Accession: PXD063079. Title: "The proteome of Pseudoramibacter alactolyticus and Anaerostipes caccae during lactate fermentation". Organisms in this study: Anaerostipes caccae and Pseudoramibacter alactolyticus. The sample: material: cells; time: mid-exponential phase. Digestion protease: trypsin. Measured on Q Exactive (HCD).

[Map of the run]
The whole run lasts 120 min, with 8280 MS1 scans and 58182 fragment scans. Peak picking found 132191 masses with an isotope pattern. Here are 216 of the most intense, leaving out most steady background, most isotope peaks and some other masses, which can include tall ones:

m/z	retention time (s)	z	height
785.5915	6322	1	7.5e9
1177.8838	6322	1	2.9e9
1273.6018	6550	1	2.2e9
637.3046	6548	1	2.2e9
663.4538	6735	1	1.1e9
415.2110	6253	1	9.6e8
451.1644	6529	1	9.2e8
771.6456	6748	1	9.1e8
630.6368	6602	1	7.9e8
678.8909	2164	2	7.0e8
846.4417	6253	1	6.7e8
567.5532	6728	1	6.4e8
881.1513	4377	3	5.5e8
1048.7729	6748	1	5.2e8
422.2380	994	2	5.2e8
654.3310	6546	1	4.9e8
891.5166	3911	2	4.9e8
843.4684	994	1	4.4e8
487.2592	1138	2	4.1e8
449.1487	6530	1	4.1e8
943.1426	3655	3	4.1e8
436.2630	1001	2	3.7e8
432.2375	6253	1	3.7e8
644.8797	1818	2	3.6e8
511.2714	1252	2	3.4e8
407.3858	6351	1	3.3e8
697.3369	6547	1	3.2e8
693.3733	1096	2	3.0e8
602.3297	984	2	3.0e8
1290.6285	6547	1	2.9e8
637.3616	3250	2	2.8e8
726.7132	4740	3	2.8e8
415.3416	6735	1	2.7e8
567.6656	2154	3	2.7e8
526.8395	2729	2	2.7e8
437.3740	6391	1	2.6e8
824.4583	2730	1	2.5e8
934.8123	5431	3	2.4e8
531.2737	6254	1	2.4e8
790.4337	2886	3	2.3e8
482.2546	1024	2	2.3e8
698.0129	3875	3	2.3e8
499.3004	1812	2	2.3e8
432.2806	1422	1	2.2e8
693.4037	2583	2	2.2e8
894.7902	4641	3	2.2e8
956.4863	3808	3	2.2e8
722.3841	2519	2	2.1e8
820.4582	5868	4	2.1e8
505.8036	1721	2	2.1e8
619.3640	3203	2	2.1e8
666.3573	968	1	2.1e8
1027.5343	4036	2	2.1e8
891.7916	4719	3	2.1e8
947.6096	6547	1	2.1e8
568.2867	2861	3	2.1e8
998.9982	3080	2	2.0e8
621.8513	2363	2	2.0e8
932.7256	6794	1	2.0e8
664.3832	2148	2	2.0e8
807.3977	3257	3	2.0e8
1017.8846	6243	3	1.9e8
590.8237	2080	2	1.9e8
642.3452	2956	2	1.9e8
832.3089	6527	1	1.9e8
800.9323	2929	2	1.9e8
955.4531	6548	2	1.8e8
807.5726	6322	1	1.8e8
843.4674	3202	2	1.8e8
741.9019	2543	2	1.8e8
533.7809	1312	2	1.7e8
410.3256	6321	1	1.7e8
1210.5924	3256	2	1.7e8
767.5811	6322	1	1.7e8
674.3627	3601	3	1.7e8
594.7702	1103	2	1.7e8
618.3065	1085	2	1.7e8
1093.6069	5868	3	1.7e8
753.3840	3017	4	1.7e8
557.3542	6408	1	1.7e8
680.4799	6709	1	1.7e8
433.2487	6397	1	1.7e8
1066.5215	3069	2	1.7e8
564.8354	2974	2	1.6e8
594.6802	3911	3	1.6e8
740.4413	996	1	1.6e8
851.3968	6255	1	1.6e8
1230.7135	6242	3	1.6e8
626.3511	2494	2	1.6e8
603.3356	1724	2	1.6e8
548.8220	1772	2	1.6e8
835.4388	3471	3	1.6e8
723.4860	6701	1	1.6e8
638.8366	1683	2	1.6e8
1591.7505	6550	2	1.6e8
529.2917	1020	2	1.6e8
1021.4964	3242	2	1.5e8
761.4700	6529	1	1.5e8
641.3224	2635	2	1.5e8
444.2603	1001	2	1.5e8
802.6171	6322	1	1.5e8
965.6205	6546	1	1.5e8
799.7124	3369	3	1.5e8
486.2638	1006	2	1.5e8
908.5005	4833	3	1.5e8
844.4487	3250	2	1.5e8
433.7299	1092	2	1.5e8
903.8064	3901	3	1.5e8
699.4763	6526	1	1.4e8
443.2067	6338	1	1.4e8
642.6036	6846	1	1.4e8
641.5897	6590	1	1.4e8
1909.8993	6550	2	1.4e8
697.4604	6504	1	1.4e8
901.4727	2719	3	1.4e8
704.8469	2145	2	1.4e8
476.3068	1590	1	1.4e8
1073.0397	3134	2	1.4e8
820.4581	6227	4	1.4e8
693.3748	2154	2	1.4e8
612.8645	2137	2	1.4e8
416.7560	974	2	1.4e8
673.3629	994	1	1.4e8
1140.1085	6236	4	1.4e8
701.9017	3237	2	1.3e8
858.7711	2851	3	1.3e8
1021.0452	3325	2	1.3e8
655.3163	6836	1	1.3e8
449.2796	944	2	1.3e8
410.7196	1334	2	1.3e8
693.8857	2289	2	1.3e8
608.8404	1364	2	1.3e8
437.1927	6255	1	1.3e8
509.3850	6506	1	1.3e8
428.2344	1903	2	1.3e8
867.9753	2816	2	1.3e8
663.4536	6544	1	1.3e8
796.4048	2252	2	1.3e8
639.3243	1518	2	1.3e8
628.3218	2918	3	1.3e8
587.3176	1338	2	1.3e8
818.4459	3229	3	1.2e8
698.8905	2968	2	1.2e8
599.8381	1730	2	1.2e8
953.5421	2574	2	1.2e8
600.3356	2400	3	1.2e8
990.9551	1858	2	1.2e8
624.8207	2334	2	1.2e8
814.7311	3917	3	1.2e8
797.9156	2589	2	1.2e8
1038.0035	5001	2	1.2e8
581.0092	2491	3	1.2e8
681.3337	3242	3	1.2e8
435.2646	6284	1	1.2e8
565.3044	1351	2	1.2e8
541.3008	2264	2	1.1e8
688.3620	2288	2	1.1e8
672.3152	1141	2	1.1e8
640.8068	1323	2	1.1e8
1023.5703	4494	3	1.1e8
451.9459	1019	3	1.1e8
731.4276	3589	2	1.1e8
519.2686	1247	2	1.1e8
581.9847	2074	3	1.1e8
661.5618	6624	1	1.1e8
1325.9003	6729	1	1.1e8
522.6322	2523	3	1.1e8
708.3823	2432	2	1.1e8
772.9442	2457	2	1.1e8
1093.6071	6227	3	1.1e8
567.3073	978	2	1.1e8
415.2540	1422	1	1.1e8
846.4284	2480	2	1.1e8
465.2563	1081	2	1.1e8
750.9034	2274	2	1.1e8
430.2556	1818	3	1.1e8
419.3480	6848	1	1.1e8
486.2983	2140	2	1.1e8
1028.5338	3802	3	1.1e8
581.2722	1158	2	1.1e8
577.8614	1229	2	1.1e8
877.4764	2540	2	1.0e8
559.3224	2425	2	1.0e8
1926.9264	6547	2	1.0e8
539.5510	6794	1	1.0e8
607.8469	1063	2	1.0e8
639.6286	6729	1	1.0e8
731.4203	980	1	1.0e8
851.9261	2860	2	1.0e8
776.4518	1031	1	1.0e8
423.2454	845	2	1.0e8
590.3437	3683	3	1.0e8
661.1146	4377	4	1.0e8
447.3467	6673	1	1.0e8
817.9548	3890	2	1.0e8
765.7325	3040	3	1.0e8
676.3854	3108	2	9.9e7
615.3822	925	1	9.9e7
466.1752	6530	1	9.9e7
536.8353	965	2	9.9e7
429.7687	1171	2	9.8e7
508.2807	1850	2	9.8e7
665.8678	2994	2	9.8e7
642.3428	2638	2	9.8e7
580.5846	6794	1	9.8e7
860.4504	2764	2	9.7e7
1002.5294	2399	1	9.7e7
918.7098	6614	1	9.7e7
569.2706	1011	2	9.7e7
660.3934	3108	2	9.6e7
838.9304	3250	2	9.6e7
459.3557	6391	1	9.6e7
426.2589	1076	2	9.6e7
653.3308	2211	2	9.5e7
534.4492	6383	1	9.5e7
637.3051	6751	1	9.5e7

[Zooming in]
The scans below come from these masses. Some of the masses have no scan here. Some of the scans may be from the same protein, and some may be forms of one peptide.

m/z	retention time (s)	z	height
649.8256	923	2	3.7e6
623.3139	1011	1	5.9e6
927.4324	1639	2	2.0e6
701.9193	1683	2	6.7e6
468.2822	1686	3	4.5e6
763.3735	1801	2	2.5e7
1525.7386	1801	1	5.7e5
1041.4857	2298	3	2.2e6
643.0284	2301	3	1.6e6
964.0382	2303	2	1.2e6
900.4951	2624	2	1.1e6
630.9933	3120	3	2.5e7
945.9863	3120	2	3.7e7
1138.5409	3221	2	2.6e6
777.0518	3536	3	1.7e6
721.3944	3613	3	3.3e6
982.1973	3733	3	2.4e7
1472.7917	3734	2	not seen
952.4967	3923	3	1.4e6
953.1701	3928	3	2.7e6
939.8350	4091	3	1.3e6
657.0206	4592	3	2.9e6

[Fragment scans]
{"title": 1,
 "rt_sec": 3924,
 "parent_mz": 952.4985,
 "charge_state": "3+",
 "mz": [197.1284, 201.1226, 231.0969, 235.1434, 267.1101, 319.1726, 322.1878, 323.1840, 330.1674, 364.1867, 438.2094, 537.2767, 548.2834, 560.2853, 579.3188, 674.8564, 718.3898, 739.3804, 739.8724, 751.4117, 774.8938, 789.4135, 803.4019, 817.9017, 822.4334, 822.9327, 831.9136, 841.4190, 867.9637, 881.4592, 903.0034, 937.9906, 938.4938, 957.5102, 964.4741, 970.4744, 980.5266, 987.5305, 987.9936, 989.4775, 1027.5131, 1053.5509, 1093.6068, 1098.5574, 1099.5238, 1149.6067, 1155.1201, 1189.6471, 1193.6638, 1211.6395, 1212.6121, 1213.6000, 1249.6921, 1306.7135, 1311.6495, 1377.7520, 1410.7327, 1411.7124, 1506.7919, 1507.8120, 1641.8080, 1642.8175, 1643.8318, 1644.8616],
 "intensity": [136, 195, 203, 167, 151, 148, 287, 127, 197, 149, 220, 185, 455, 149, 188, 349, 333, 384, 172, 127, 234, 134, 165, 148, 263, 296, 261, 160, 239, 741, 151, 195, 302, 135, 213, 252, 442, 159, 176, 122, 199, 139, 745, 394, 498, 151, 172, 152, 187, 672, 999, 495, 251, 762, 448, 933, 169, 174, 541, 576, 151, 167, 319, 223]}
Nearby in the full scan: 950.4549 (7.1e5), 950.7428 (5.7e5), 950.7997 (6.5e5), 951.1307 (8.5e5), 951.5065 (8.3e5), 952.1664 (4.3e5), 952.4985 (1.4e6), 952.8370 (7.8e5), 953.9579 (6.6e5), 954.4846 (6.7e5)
Fragment assignments:
mz,ion
322.1878,y2
548.2834,y4
718.3898,y6
881.4592,y7
980.5266,y8
1093.6068,y9
1249.6921,y11
1306.7135,y12
1377.7520,y13
1506.7919,y14
1643.8318,y15
822.4334,y15^2+
323.1840,b3
438.2094,b4
537.2767,b5
751.4117,b7
1027.5131,b9
1098.5574,b10
1211.6395,b11
674.8564,b12^2+
739.3804,b13^2+
774.8938,b14^2+
803.4019,b15^2+
831.9136,b16^2+
937.9906,b18^2+
987.5305,b19^2+
201.1226,internal-VT
267.1101,internal-HE
822.9327,y15^2+ 13C
938.4938,b18^2+ 13C
Interpretation: KGHDVTIFEALHEAGGVLVYGIPEFR at M+1
Confidence: 0.99
Not ruled out: none in contention

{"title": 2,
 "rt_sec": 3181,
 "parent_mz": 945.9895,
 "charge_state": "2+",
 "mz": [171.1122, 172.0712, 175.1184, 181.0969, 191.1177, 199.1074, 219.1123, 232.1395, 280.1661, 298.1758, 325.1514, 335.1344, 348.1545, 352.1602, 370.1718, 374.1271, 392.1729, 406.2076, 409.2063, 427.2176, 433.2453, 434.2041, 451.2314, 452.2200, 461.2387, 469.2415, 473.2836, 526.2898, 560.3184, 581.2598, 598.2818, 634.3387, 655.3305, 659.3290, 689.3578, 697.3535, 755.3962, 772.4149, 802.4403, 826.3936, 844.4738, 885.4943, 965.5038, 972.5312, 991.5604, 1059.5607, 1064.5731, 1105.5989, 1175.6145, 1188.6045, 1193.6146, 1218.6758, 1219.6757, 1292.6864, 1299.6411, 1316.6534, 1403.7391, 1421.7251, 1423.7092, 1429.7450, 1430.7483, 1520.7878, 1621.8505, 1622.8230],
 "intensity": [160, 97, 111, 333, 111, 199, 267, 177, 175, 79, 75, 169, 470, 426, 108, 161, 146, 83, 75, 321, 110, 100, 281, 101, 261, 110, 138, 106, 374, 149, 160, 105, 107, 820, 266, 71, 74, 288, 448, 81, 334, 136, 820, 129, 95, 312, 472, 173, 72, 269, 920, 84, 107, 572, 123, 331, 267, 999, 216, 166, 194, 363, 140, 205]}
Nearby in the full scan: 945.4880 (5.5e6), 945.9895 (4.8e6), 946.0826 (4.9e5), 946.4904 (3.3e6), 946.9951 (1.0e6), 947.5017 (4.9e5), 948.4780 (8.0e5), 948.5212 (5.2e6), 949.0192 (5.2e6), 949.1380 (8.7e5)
Fragment assignments:
mz,ion
175.1184,y1
232.1395,y2
392.1729,y3
659.3290,y6
772.4149,y7
885.4943,y8
972.5312,y9
1059.5607,y10
1188.6045,y11
1316.6534,y12
1429.7450,y13
219.1123,b2
348.1545,b3
461.2387,b4
1299.6411,y12-NH3
191.1177,a2
433.2453,a4
1430.7483,y13 13C
Interpretation: AFEIIQESSLLPAVC(+57.02)GR at M+1
Confidence: 0.90
Not ruled out: none in contention

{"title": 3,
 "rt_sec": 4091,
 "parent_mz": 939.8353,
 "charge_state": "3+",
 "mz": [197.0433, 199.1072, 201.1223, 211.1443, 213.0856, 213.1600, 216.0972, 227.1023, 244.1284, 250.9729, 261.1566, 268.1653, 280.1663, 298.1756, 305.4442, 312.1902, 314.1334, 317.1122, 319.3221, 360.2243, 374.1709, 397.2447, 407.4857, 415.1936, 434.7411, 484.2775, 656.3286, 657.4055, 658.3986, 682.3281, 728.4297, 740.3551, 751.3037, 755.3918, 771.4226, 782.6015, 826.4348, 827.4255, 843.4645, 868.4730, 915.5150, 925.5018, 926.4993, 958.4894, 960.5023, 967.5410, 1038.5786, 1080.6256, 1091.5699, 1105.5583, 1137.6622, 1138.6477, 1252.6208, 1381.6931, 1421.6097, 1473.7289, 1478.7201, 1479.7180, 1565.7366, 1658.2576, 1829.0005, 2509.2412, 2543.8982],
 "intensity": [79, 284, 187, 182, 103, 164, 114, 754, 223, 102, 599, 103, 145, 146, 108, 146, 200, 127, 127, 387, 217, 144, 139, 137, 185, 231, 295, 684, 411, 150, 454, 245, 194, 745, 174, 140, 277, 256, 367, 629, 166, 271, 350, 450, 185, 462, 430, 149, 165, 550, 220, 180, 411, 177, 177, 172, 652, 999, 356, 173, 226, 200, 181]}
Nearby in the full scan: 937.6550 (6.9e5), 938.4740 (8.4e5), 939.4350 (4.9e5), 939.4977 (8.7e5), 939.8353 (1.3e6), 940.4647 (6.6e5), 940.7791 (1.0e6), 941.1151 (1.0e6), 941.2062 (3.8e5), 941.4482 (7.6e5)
Fragment assignments:
mz,ion
261.1566,y2
360.2243,y3
657.4055,y6
728.4297,y7
843.4645,y8
958.4894,y9
1105.5583,y10
1252.6208,y11
1478.7201,y13
1565.7366,y14
268.1653,b3
826.4348,b9
925.5018,b10
1038.5786,b11
1137.6622,b12
244.1284,y2-NH3
682.3281,y12-H2O^2+
216.0972,internal-GSA
280.1663,internal-LSP-H2O
298.1756,internal-LSP
312.1902,internal-PLT
314.1334,internal-SPE
374.1709,internal-PEF
397.2447,internal-VLSP
926.4993,b10 13C
1479.7180,y13 13C
Interpretation: VAPLTGSAEVLVLSPEFFDDAPSIVNK at M+2
Confidence: 0.99
Not ruled out: none in contention

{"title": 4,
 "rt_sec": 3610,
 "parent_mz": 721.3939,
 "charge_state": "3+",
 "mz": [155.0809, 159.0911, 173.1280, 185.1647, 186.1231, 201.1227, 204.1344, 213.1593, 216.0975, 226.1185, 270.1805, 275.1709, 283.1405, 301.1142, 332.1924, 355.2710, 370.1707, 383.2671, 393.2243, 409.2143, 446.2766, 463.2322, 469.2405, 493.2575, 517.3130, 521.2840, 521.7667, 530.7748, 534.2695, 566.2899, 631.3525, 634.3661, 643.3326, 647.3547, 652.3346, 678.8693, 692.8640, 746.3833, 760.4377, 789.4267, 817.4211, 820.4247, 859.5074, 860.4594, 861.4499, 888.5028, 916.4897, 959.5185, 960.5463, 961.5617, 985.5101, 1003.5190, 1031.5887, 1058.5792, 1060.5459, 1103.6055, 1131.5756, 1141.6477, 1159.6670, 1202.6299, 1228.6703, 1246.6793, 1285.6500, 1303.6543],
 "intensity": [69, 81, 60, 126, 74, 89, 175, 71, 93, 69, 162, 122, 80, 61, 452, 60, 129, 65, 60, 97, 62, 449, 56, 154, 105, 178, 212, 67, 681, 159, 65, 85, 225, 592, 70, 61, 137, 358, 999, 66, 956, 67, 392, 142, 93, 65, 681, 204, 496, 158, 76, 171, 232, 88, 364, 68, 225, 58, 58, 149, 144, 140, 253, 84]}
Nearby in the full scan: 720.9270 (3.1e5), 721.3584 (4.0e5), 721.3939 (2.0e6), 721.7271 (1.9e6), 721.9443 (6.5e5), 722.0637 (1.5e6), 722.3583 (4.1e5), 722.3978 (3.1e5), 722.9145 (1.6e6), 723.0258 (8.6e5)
Fragment assignments:
mz,ion
204.1344,y2
275.1709,y3
332.1924,y4
463.2322,y5
534.2695,y6
647.3547,y7
760.4377,y8
859.5074,y9
960.5463,y10
1031.5887,y11
1246.6793,y14
186.1231,b2
446.2766,b4
517.3130,b5
631.3525,b7
746.3833,b8
817.4211,b9
409.2143,b9^2+
916.4897,b10
1003.5190,b11
1060.5459,b12
530.7748,b12^2+
1131.5756,b13
566.2899,b13^2+
1202.6299,b14
1303.6543,b15
652.3346,b15^2+
1141.6477,y13-H2O
1228.6703,y14-H2O
985.5101,b11-H2O
493.2575,b11-H2O^2+
521.7667,b12-H2O^2+
1285.6500,b15-H2O
643.3326,b15-H2O^2+
692.8640,b16-H2O^2+
789.4267,a9
173.1280,internal-TV-CO
185.1647,internal-VI-CO
201.1227,internal-TV
213.1593,internal-VI
216.0975,internal-SGA
301.1142,internal-AGGD
Interpretation: KGIFAGGDAVSGAATVILAMGAGK
Confidence: 0.99
Not ruled out: none in contention

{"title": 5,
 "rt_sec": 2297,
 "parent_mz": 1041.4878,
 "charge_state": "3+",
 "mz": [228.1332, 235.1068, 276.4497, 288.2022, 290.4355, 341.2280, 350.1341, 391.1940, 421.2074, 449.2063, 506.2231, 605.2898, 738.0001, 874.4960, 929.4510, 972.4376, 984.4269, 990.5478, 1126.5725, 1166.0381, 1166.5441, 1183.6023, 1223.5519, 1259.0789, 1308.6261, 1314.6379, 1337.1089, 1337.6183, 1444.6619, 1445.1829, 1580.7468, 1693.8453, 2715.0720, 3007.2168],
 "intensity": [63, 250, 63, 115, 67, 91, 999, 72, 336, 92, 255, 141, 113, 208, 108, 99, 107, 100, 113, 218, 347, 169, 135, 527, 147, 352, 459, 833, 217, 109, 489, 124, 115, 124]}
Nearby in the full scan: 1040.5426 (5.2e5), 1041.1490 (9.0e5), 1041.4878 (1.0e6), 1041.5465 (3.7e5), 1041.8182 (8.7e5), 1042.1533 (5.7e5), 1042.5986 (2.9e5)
Fragment assignments:
mz,ion
874.4960,y7
1126.5725,y9
1183.6023,y10
1314.6379,y11
1580.7468,y13
1693.8453,y14
1166.0381,y19^2+
1223.5519,y20^2+
1259.0789,y21^2+
1308.6261,y22^2+
1337.1089,y23^2+
235.1068,b2
350.1341,b3
449.2063,b4
506.2231,b5
605.2898,b6
421.2074,a4
228.1332,internal-VQ
391.1940,internal-VQY
1166.5441,y19^2+ 13C
1337.6183,y23^2+ 13C
Interpretation: YADVGVADSC(+57.02)VQYIHEMGHDEELSIKR at M+1
Confidence: 0.99
Not ruled out: none in contention

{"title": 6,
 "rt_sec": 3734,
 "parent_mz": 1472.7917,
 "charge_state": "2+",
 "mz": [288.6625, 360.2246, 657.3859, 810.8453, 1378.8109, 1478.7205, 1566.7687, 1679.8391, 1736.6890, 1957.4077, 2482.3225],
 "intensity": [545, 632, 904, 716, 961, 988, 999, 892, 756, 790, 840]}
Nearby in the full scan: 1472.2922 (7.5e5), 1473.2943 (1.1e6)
Fragment assignments:
mz,ion
360.2246,y3
657.3859,y6
1478.7205,y13
1378.8109,b14
Interpretation: KVAPLTGSAEVLVLSPEFFDDAPSIVNK at M+1
Confidence: 0.60
Not ruled out: none in contention

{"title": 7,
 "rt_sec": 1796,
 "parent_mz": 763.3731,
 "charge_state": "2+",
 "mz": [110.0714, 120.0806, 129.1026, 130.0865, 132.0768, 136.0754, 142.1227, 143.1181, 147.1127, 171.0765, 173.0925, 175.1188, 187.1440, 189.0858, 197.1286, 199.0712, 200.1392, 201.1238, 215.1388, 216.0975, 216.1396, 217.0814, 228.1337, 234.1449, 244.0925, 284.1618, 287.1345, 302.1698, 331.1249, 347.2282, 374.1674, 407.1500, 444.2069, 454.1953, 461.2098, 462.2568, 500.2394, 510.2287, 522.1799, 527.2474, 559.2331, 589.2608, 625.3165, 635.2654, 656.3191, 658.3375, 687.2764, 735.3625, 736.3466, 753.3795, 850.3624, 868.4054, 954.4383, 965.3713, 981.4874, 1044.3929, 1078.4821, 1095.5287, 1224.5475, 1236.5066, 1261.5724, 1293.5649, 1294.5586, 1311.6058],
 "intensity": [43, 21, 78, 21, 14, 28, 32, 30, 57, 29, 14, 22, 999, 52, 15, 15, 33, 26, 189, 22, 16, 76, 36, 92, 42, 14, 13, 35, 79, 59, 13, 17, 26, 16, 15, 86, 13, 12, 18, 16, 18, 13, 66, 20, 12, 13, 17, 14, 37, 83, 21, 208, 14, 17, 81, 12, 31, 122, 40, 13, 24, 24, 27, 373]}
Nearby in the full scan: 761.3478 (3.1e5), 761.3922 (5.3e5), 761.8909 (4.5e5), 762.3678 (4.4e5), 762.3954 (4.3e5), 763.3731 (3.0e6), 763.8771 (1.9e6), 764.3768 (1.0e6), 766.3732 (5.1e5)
Fragment assignments:
mz,ion
147.1127,y1
234.1449,y2
347.2282,y3
462.2568,y4
625.3165,y5
753.3795,y6
868.4054,y7
981.4874,y8
1095.5287,y9
1311.6058,y11
215.1388,b2
302.1698,b3
658.3375,b6
129.1026,y1-H2O
130.0865,y1-NH3
735.3625,y6-H2O
736.3466,y6-NH3
197.1286,b2-H2O
284.1618,b3-H2O
527.2474,b5-H2O
187.1440,a2
189.0858,internal-SE-CO
199.0712,internal-SE-H2O
200.1392,internal-NL-CO
201.1238,internal-IS
216.0975,internal-EN-CO
217.0814,internal-SE
228.1337,internal-NL
244.0925,internal-EN
331.1249,internal-SEN
444.2069,internal-ISEN
522.1799,internal-DQYD
136.0754,immonium Y
216.1396,b2 13C
Interpretation: TISENLDQYDLSK
Confidence: 0.99
Not ruled out: none in contention

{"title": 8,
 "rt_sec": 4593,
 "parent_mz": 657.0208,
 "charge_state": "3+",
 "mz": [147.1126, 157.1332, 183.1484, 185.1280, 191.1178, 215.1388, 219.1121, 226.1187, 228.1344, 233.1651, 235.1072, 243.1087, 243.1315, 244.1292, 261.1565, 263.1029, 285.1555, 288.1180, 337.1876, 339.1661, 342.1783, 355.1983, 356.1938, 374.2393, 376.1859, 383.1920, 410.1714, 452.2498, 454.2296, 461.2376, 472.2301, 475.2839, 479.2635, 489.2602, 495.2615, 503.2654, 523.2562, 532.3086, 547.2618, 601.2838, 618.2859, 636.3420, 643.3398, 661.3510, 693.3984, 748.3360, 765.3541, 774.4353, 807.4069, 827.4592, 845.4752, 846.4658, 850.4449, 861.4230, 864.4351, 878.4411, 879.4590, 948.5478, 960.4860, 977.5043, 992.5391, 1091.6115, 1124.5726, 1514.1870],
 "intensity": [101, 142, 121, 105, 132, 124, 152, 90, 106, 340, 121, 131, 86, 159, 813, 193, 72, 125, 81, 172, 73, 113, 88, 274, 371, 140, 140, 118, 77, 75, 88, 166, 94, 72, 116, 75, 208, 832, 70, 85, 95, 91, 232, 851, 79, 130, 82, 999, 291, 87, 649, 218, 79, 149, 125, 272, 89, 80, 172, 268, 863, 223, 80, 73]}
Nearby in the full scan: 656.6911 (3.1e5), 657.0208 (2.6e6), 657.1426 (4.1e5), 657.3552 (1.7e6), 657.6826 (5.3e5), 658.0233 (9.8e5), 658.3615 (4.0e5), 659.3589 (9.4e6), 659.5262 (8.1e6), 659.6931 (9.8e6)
Fragment assignments:
mz,ion
147.1126,y1
374.2393,y3
475.2839,y4
532.3086,y5
661.3510,y6
774.4353,y7
845.4752,y8
992.5391,y9
1091.6115,y10
261.1565,b2
376.1859,b3
523.2562,b4
636.3420,b5
807.4069,b7
878.4411,b8
977.5043,b9
1124.5726,b10
244.1292,y2-NH3
643.3398,y6-H2O
827.4592,y8-H2O
861.4230,b8-NH3
960.4860,b9-NH3
233.1651,a2
495.2615,a4
850.4449,a8
157.1332,internal-AL-CO
185.1280,internal-AL
191.1178,internal-FA-CO
215.1388,internal-TI
219.1121,internal-FA
228.1344,internal-LN
235.1072,internal-FD-CO
243.1087,internal-NGA
243.1315,internal-LE
263.1029,internal-FD
285.1555,internal-LNG
288.1180,internal-EGT
342.1783,internal-NGAV
356.1938,internal-LNGA
410.1714,internal-FDF
461.2376,internal-FALE
Interpretation: IFDFLNGAVFALEGTINK
Confidence: 0.99
Not ruled out: none in contention

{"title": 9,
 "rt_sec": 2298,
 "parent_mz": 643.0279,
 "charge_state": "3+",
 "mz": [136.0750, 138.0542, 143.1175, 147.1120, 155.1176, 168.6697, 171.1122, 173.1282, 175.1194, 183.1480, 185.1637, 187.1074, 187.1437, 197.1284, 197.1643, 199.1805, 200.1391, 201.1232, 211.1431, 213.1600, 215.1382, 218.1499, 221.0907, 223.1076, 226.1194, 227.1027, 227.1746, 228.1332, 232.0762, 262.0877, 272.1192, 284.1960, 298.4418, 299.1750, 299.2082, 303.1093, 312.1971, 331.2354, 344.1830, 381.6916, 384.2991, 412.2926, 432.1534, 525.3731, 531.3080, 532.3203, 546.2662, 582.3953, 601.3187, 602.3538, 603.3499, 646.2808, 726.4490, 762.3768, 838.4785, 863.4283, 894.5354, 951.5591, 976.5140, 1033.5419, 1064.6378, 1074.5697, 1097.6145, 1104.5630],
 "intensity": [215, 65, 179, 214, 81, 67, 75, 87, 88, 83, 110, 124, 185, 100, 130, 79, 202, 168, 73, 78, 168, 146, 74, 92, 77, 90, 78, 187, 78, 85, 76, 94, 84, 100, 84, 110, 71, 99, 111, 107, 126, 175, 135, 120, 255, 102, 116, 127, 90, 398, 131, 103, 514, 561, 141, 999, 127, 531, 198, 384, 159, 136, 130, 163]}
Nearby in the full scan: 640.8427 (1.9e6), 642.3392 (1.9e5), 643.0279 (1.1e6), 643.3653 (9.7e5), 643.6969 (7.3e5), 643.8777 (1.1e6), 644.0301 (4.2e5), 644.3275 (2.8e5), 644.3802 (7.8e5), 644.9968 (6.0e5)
Fragment assignments:
mz,ion
147.1120,y1
218.1499,y2
331.2354,y3
531.3080,y5
602.3538,y6
762.3768,y7
381.6916,y7^2+
863.4283,y8
976.5140,y9
1033.5419,y10
1104.5630,y11
601.3187,y12^2+
299.2082,b3
412.2926,b4
525.3731,b5
582.3953,b6
726.4490,b8
894.5354,b10
951.5591,b11
1064.6378,b12
200.1391,y2-H2O
201.1232,y2-NH3
211.1431,b2-NH3
384.2991,a4
143.1175,internal-VA-CO
171.1122,internal-VA
187.1437,internal-LT-CO
197.1284,internal-LT-H2O
199.1805,internal-II-CO
215.1382,internal-LT
226.1194,internal-GPA
227.1746,internal-II
232.0762,internal-C(+57.02)A
284.1960,internal-VAI
303.1093,internal-C(+57.02)AA
432.1534,internal-C(+57.02)AAE
Interpretation: KVAIIGSGPAGLTC(+57.02)AAELAK
Confidence: 0.99
Not ruled out: none in contention

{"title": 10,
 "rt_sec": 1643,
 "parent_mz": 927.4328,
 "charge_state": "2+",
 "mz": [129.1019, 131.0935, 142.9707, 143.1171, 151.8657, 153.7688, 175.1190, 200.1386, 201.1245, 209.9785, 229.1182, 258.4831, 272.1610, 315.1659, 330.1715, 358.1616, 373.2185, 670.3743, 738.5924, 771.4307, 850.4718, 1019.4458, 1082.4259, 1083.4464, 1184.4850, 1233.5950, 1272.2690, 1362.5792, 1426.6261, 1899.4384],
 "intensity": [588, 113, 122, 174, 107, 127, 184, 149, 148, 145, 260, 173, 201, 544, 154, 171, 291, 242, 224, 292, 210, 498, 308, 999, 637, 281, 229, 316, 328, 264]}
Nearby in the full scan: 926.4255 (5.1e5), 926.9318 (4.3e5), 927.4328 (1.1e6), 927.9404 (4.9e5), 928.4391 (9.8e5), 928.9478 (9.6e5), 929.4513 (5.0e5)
Fragment assignments:
mz,ion
175.1190,y1
1083.4464,y8
1184.4850,y9
1426.6261,y11
200.1386,b2
315.1659,b3
670.3743,b6
771.4307,b7
1019.4458,y8-CH4SO
850.4718,b8-H2O
201.1245,internal-DI-CO
229.1182,internal-DI
358.1616,internal-DIE
Interpretation: AKDIELTPM(+15.99)EEDYQR
Confidence: 0.90
Not ruled out: none in contention

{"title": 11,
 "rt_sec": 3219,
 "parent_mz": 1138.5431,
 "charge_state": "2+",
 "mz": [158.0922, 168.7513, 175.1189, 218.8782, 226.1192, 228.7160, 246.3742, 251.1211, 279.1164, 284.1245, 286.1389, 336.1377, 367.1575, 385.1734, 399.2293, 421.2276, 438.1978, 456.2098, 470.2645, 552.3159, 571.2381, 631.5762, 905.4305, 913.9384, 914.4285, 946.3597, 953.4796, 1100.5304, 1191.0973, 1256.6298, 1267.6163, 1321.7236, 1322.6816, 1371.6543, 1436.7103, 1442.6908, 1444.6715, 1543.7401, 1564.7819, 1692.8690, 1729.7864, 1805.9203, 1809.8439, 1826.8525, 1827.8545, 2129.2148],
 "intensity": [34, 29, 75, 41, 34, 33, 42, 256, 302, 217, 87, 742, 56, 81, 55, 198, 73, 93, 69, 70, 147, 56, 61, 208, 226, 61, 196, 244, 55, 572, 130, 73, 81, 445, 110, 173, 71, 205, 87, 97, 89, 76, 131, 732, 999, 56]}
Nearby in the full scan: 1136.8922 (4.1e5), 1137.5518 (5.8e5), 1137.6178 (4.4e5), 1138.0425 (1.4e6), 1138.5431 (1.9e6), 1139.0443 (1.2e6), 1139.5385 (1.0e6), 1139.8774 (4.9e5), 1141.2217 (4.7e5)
Fragment assignments:
mz,ion
175.1189,y1
552.3159,y4
953.4796,y8
1100.5304,y9
1256.6298,y11
1371.6543,y12
1442.6908,y13
1543.7401,y14
1729.7864,y16
1826.8525,y17
913.9384,y17^2+
279.1164,b2
336.1377,b3
158.0922,y1-NH3
1809.8439,y17-NH3
251.1211,a2
284.1245,internal-PGE
385.1734,internal-PGET
456.2098,internal-PGETA
571.2381,internal-PGETAN(+0.98)
1827.8545,y17 13C
Interpretation: FMGIPGETAN(+0.98)GVFSANEYLTR at M+1
Confidence: 0.90
Not ruled out: none in contention

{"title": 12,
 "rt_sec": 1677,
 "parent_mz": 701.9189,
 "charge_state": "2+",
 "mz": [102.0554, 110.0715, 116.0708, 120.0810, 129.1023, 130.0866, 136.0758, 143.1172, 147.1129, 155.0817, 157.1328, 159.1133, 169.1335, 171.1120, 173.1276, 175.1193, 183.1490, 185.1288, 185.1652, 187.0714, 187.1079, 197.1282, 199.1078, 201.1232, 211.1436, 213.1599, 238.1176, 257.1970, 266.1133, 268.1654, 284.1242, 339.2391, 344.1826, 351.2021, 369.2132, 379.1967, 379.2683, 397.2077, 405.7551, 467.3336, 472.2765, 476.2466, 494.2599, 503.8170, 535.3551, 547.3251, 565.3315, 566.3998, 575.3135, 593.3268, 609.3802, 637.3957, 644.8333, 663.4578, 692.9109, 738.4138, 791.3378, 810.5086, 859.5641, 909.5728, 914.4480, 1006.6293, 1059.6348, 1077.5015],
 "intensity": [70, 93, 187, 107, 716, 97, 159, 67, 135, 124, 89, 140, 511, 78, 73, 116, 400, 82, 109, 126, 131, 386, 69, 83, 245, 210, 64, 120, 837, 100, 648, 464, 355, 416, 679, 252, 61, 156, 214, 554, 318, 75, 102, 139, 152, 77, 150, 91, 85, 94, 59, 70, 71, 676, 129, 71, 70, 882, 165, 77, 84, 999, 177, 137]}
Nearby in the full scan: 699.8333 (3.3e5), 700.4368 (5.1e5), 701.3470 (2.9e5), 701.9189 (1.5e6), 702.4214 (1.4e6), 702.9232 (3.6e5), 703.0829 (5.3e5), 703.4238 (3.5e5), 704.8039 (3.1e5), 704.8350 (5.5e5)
Fragment assignments:
mz,ion
344.1826,y3
472.2765,y4
810.5086,y7
405.7551,y7^2+
909.5728,y8
1006.6293,y9
503.8170,y9^2+
637.3957,y12^2+
187.0714,b2
284.1242,b3
397.2077,b4
494.2599,b5
593.3268,b6
266.1133,b3-H2O
379.1967,b4-H2O
476.2466,b5-H2O
575.3135,b6-H2O
102.0554,a1
369.2132,a4
565.3315,a6
692.9109,prec-H2O^2+
268.1654,internal-GPL
339.2391,internal-PLK
467.3336,internal-PLKK
663.4578,internal-PVPLKK
Interpretation: EGPLPVPLKKPVE
Confidence: 0.99
Not ruled out: none in contention

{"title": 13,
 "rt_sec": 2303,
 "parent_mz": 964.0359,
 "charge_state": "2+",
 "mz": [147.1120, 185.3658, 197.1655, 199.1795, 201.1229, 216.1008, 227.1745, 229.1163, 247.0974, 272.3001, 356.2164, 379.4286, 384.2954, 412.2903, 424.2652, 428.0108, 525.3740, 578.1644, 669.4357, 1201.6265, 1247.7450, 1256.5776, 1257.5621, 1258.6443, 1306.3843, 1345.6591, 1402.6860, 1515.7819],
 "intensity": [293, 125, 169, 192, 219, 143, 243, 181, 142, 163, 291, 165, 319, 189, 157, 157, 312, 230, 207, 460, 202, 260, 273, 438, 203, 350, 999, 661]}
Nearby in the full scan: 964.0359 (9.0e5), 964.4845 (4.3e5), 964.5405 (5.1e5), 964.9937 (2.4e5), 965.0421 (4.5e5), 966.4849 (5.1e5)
The same neutral mass as scan 9, in a different charge state and at about the same time. Shared peaks include scan 9's b4, b5 and y1.
Fragment assignments:
mz,ion
147.1120,y1
1201.6265,y12
1258.6443,y13
1345.6591,y14
1402.6860,y15
1515.7819,y16
412.2903,b4
525.3740,b5
669.4357,b7
201.1229,y2-NH3
384.2954,a4
199.1795,internal-II-CO
227.1745,internal-II
Interpretation: KVAIIGSGPAGLTC(+57.02)AAELAK
Confidence: 0.90
Not ruled out: none in contention

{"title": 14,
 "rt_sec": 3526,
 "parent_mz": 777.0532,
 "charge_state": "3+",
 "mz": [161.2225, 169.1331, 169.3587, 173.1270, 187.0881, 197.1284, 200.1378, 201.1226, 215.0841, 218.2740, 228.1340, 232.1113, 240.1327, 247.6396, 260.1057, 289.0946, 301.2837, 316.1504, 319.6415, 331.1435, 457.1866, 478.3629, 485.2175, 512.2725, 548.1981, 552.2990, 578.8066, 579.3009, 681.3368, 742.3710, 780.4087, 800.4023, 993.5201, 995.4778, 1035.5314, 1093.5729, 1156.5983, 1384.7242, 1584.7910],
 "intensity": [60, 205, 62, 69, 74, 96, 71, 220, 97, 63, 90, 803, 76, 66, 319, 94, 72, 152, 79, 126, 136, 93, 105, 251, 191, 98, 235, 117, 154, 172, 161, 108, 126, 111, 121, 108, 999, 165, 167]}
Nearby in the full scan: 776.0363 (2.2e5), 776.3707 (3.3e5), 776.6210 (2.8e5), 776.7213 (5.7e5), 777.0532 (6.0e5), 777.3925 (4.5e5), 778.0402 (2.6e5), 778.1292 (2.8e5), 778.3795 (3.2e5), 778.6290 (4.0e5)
Fragment assignments:
mz,ion
742.3710,y6
1156.5983,y10
578.8066,y10^2+
1384.7242,y12
260.1057,b2
331.1435,b3
548.1981,b5
232.1113,a2
169.1331,internal-PV-CO
173.1270,internal-SI-CO
197.1284,internal-PV
201.1226,internal-SI
228.1340,internal-VAG
289.0946,internal-AGC(+57.02)
316.1504,internal-SID
512.2725,internal-PVSID
681.3368,internal-PGFIHE
Interpretation: C(+57.02)VAGC(+57.02)PVSIDIPGFIHEVTEK at M+1
Confidence: 0.90
Not ruled out: none in contention

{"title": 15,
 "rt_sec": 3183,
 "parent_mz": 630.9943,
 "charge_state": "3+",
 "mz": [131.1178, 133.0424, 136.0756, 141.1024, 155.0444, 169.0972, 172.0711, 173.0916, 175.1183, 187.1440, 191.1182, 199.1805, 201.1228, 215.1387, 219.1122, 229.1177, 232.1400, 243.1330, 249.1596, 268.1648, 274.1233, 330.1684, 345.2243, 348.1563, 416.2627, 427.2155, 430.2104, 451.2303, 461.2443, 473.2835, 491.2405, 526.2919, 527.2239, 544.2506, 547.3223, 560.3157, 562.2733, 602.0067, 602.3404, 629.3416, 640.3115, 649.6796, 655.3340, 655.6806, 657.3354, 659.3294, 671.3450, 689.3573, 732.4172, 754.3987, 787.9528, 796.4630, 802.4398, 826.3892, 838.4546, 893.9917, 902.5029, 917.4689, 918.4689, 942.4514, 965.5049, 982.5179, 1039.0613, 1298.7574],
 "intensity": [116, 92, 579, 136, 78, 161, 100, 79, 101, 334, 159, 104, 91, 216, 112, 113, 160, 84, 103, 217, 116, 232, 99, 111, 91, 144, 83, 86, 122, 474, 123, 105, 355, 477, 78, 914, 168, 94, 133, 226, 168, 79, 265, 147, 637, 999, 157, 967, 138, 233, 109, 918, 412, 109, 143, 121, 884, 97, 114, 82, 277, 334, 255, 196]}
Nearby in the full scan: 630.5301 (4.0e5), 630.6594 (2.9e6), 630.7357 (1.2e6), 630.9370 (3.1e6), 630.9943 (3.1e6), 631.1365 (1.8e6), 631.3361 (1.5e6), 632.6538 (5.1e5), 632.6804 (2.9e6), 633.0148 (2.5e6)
Fragment assignments:
mz,ion
175.1183,y1
232.1400,y2
491.2405,y4
562.2733,y5
659.3294,y6
330.1684,y6^2+
219.1122,b2
348.1563,b3
461.2443,b4
191.1182,a2
133.0424,immonium C(cam)
Interpretation: AFEIIQ(+0.98)ESSLLPAVC(+57.02)GR
Confidence: 0.60
Not ruled out: AFEIIQESSLLPAVC(+57.02)GR at M+1 [0.30]
Deamidation and a 13C precursor both add about 1 Da.

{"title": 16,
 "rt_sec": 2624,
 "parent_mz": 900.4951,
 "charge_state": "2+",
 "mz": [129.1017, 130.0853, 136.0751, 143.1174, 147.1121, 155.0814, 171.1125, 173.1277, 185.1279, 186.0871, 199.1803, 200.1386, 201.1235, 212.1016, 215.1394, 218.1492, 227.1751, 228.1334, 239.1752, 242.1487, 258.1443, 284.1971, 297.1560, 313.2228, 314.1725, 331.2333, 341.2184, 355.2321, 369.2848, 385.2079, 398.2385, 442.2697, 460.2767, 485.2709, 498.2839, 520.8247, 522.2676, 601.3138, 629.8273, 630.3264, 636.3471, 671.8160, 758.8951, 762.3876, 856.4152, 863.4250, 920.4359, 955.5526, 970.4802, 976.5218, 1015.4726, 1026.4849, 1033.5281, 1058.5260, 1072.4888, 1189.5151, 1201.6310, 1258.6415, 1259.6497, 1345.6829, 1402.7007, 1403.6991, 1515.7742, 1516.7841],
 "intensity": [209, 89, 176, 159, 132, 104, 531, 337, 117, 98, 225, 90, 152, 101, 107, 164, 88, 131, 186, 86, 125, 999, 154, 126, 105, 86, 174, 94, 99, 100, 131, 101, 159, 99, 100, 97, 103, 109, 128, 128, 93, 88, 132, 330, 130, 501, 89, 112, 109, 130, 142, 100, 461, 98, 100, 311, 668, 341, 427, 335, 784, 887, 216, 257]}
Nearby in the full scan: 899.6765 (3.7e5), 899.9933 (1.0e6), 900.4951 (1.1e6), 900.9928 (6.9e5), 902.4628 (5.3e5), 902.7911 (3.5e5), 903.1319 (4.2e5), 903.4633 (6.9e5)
Fragment assignments:
mz,ion
147.1121,y1
218.1492,y2
331.2333,y3
460.2767,y4
762.3876,y7
863.4250,y8
976.5218,y9
1033.5281,y10
1201.6310,y12
601.3138,y12^2+
1258.6415,y13
629.8273,y13^2+
1345.6829,y14
1402.7007,y15
1515.7742,y16
171.1125,b2
284.1971,b3
129.1017,y1-H2O
130.0853,y1-NH3
200.1386,y2-H2O
201.1235,y2-NH3
313.2228,y3-H2O
442.2697,y4-H2O
143.1174,a2
155.0814,internal-GP
185.1279,internal-AI
199.1803,internal-II-CO
215.1394,internal-LT
227.1751,internal-II
242.1487,internal-AGL
258.1443,internal-IGS
314.1725,internal-AEL
355.2321,internal-AIIG
385.2079,internal-AAEL
630.3264,y13^2+ 13C
1259.6497,y13 13C
1403.6991,y15 13C
1516.7841,y16 13C
Interpretation: VAIIGSGPAGLTC(+57.02)AAELAK at M+1
Confidence: 0.99
Not ruled out: none in contention

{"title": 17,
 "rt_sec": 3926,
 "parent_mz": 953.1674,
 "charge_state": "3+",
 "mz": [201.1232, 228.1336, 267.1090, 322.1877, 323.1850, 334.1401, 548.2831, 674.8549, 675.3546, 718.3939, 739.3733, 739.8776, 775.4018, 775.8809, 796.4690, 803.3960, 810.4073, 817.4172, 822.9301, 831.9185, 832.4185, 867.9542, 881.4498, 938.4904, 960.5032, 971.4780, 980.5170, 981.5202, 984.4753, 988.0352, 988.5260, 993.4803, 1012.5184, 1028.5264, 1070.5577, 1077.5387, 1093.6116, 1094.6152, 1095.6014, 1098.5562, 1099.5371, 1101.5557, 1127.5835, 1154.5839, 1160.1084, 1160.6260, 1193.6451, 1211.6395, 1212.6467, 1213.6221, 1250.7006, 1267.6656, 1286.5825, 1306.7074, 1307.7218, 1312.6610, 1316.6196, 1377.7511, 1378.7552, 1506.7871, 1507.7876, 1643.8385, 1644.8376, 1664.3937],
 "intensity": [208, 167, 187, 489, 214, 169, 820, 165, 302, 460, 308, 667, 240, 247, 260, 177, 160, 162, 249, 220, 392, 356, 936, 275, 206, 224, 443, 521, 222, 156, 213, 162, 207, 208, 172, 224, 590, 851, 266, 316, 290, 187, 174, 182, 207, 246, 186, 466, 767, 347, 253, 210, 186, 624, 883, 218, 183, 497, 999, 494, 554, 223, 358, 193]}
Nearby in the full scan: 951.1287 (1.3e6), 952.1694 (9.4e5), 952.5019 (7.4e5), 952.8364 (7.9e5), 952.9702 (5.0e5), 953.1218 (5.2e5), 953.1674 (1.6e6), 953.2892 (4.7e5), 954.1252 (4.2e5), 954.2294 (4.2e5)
Fragment assignments:
mz,ion
322.1877,y2
548.2831,y4
718.3939,y6
881.4498,y7
980.5170,y8
1093.6116,y9
1306.7074,y12
1377.7511,y13
1506.7871,y14
1643.8385,y15
323.1850,b3
1098.5562,b10
1211.6395,b11
674.8549,b12^2+
739.3733,b13^2+
803.3960,b15^2+
831.9185,b16^2+
1193.6451,b11-H2O
1644.8376,b16-H2O
1070.5577,a10
675.3546,b12^2+ 13C
739.8776,b13^2+ 13C
832.4185,b16^2+ 13C
981.5202,y8 13C
1094.6152,y9 13C
1212.6467,b11 13C
1307.7218,y12 13C
1378.7552,y13 13C
1507.7876,y14 13C
Interpretation: KGHDVTIFEALHEAGGVLVYGIPEFR at M+3
Confidence: 0.99
Not ruled out: none in contention

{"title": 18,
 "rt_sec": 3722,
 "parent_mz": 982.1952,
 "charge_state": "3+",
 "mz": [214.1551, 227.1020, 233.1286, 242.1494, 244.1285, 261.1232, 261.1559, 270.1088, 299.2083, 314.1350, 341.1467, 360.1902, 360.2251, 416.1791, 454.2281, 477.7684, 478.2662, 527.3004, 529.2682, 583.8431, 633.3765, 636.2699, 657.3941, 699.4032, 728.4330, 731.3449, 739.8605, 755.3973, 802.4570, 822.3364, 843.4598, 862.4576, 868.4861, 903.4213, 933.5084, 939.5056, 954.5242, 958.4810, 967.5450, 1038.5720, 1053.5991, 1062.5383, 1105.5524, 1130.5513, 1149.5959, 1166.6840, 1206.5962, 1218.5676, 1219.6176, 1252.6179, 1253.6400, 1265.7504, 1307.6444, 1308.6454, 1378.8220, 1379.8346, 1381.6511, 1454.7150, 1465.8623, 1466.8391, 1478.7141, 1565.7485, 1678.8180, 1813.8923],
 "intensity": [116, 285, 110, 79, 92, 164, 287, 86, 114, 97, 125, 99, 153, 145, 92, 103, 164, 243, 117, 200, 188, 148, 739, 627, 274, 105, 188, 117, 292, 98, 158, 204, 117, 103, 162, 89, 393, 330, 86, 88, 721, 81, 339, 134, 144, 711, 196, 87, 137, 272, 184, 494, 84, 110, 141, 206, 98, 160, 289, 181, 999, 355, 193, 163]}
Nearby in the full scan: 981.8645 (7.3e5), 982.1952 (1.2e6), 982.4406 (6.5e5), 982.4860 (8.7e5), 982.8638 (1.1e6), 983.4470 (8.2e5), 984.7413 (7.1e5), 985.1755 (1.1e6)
Fragment assignments:
mz,ion
261.1559,y2
360.2251,y3
657.3941,y6
728.4330,y7
843.4598,y8
958.4810,y9
1105.5524,y10
1252.6179,y11
1381.6511,y12
1478.7141,y13
739.8605,y13^2+
1565.7485,y14
1678.8180,y15
299.2083,b3
954.5242,b10
477.7684,b10^2+
1053.5991,b11
527.3004,b11^2+
1166.6840,b12
583.8431,b12^2+
1265.7504,b13
633.3765,b13^2+
1378.8220,b14
1465.8623,b15
244.1285,y2-NH3
731.3449,y13-NH3^2+
227.1020,internal-PE
314.1350,internal-SPE
636.2699,internal-PEFFD
478.2662,b10^2+ 13C
1379.8346,b14 13C
Interpretation: KVAPLTGSAEVLVLSPEFFDDAPSIVNK at M+1
Confidence: 0.99
Not ruled out: none in contention

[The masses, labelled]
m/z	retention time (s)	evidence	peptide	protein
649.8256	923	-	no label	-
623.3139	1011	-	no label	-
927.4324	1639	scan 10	AKDIELTPM(+15.99)EEDYQR	4Fe-4S binding domain protein (E6MIJ6)
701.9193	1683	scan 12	EGPLPVPLKKPVE	4Fe-4S binding domain protein (E6MIJ6)
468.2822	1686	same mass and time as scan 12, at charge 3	EGPLPVPLKKPVE	4Fe-4S binding domain protein (E6MIJ6)
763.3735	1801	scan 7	TISENLDQYDLSK	4Fe-4S binding domain protein (E6MIJ6)
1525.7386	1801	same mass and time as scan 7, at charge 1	TISENLDQYDLSK	4Fe-4S binding domain protein (E6MIJ6)
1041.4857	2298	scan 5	YADVGVADSC(+57.02)VQYIHEMGHDEELSIKR at M+1	4Fe-4S binding domain protein (E6MIJ6)
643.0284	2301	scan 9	KVAIIGSGPAGLTC(+57.02)AAELAK	gltA
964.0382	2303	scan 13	KVAIIGSGPAGLTC(+57.02)AAELAK	gltA
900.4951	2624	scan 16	VAIIGSGPAGLTC(+57.02)AAELAK at M+1	gltA
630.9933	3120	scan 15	AFEIIQ(+0.98)ESSLLPAVC(+57.02)GR (uncertain)	gltA
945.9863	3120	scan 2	AFEIIQESSLLPAVC(+57.02)GR at M+1	gltA
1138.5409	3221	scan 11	FMGIPGETAN(+0.98)GVFSANEYLTR at M+1	gltA
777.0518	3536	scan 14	C(+57.02)VAGC(+57.02)PVSIDIPGFIHEVTEK at M+1	gltA
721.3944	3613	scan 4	KGIFAGGDAVSGAATVILAMGAGK	gltA
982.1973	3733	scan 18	KVAPLTGSAEVLVLSPEFFDDAPSIVNK at M+1	sepF
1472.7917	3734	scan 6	KVAPLTGSAEVLVLSPEFFDDAPSIVNK at M+1 (uncertain)	sepF, if the peptide is right
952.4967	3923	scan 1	KGHDVTIFEALHEAGGVLVYGIPEFR at M+1	gltA
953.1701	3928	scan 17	KGHDVTIFEALHEAGGVLVYGIPEFR at M+3	gltA
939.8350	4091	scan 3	VAPLTGSAEVLVLSPEFFDDAPSIVNK at M+2	sepF
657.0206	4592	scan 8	IFDFLNGAVFALEGTINK	sepF

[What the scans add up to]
- Scans 1, 2, 4, 9, 11, 13, 14, 15, 16 and 17: 7 peptides of Glutamate synthase (NADPH), homotetrameric (gltA, E6MJA8). These scans cover residues 50-70, 75-91, 142-187, 243-263 and 425-448 of its 461 residues.
- Scans 3, 8 and 18: 3 peptides of Cell division protein SepF (sepF, E6MEK0). These scans cover residues 54-81 and 103-120 of its 159 residues. Scan 6 may belong here too.
- Scans 5, 7, 10 and 12: 4 peptides of 4Fe-4S binding domain protein (HMP0721_1831, E6MIJ6). These scans cover residues 354-368, 376-402, 463-475 and 481-493 of its 493 residues.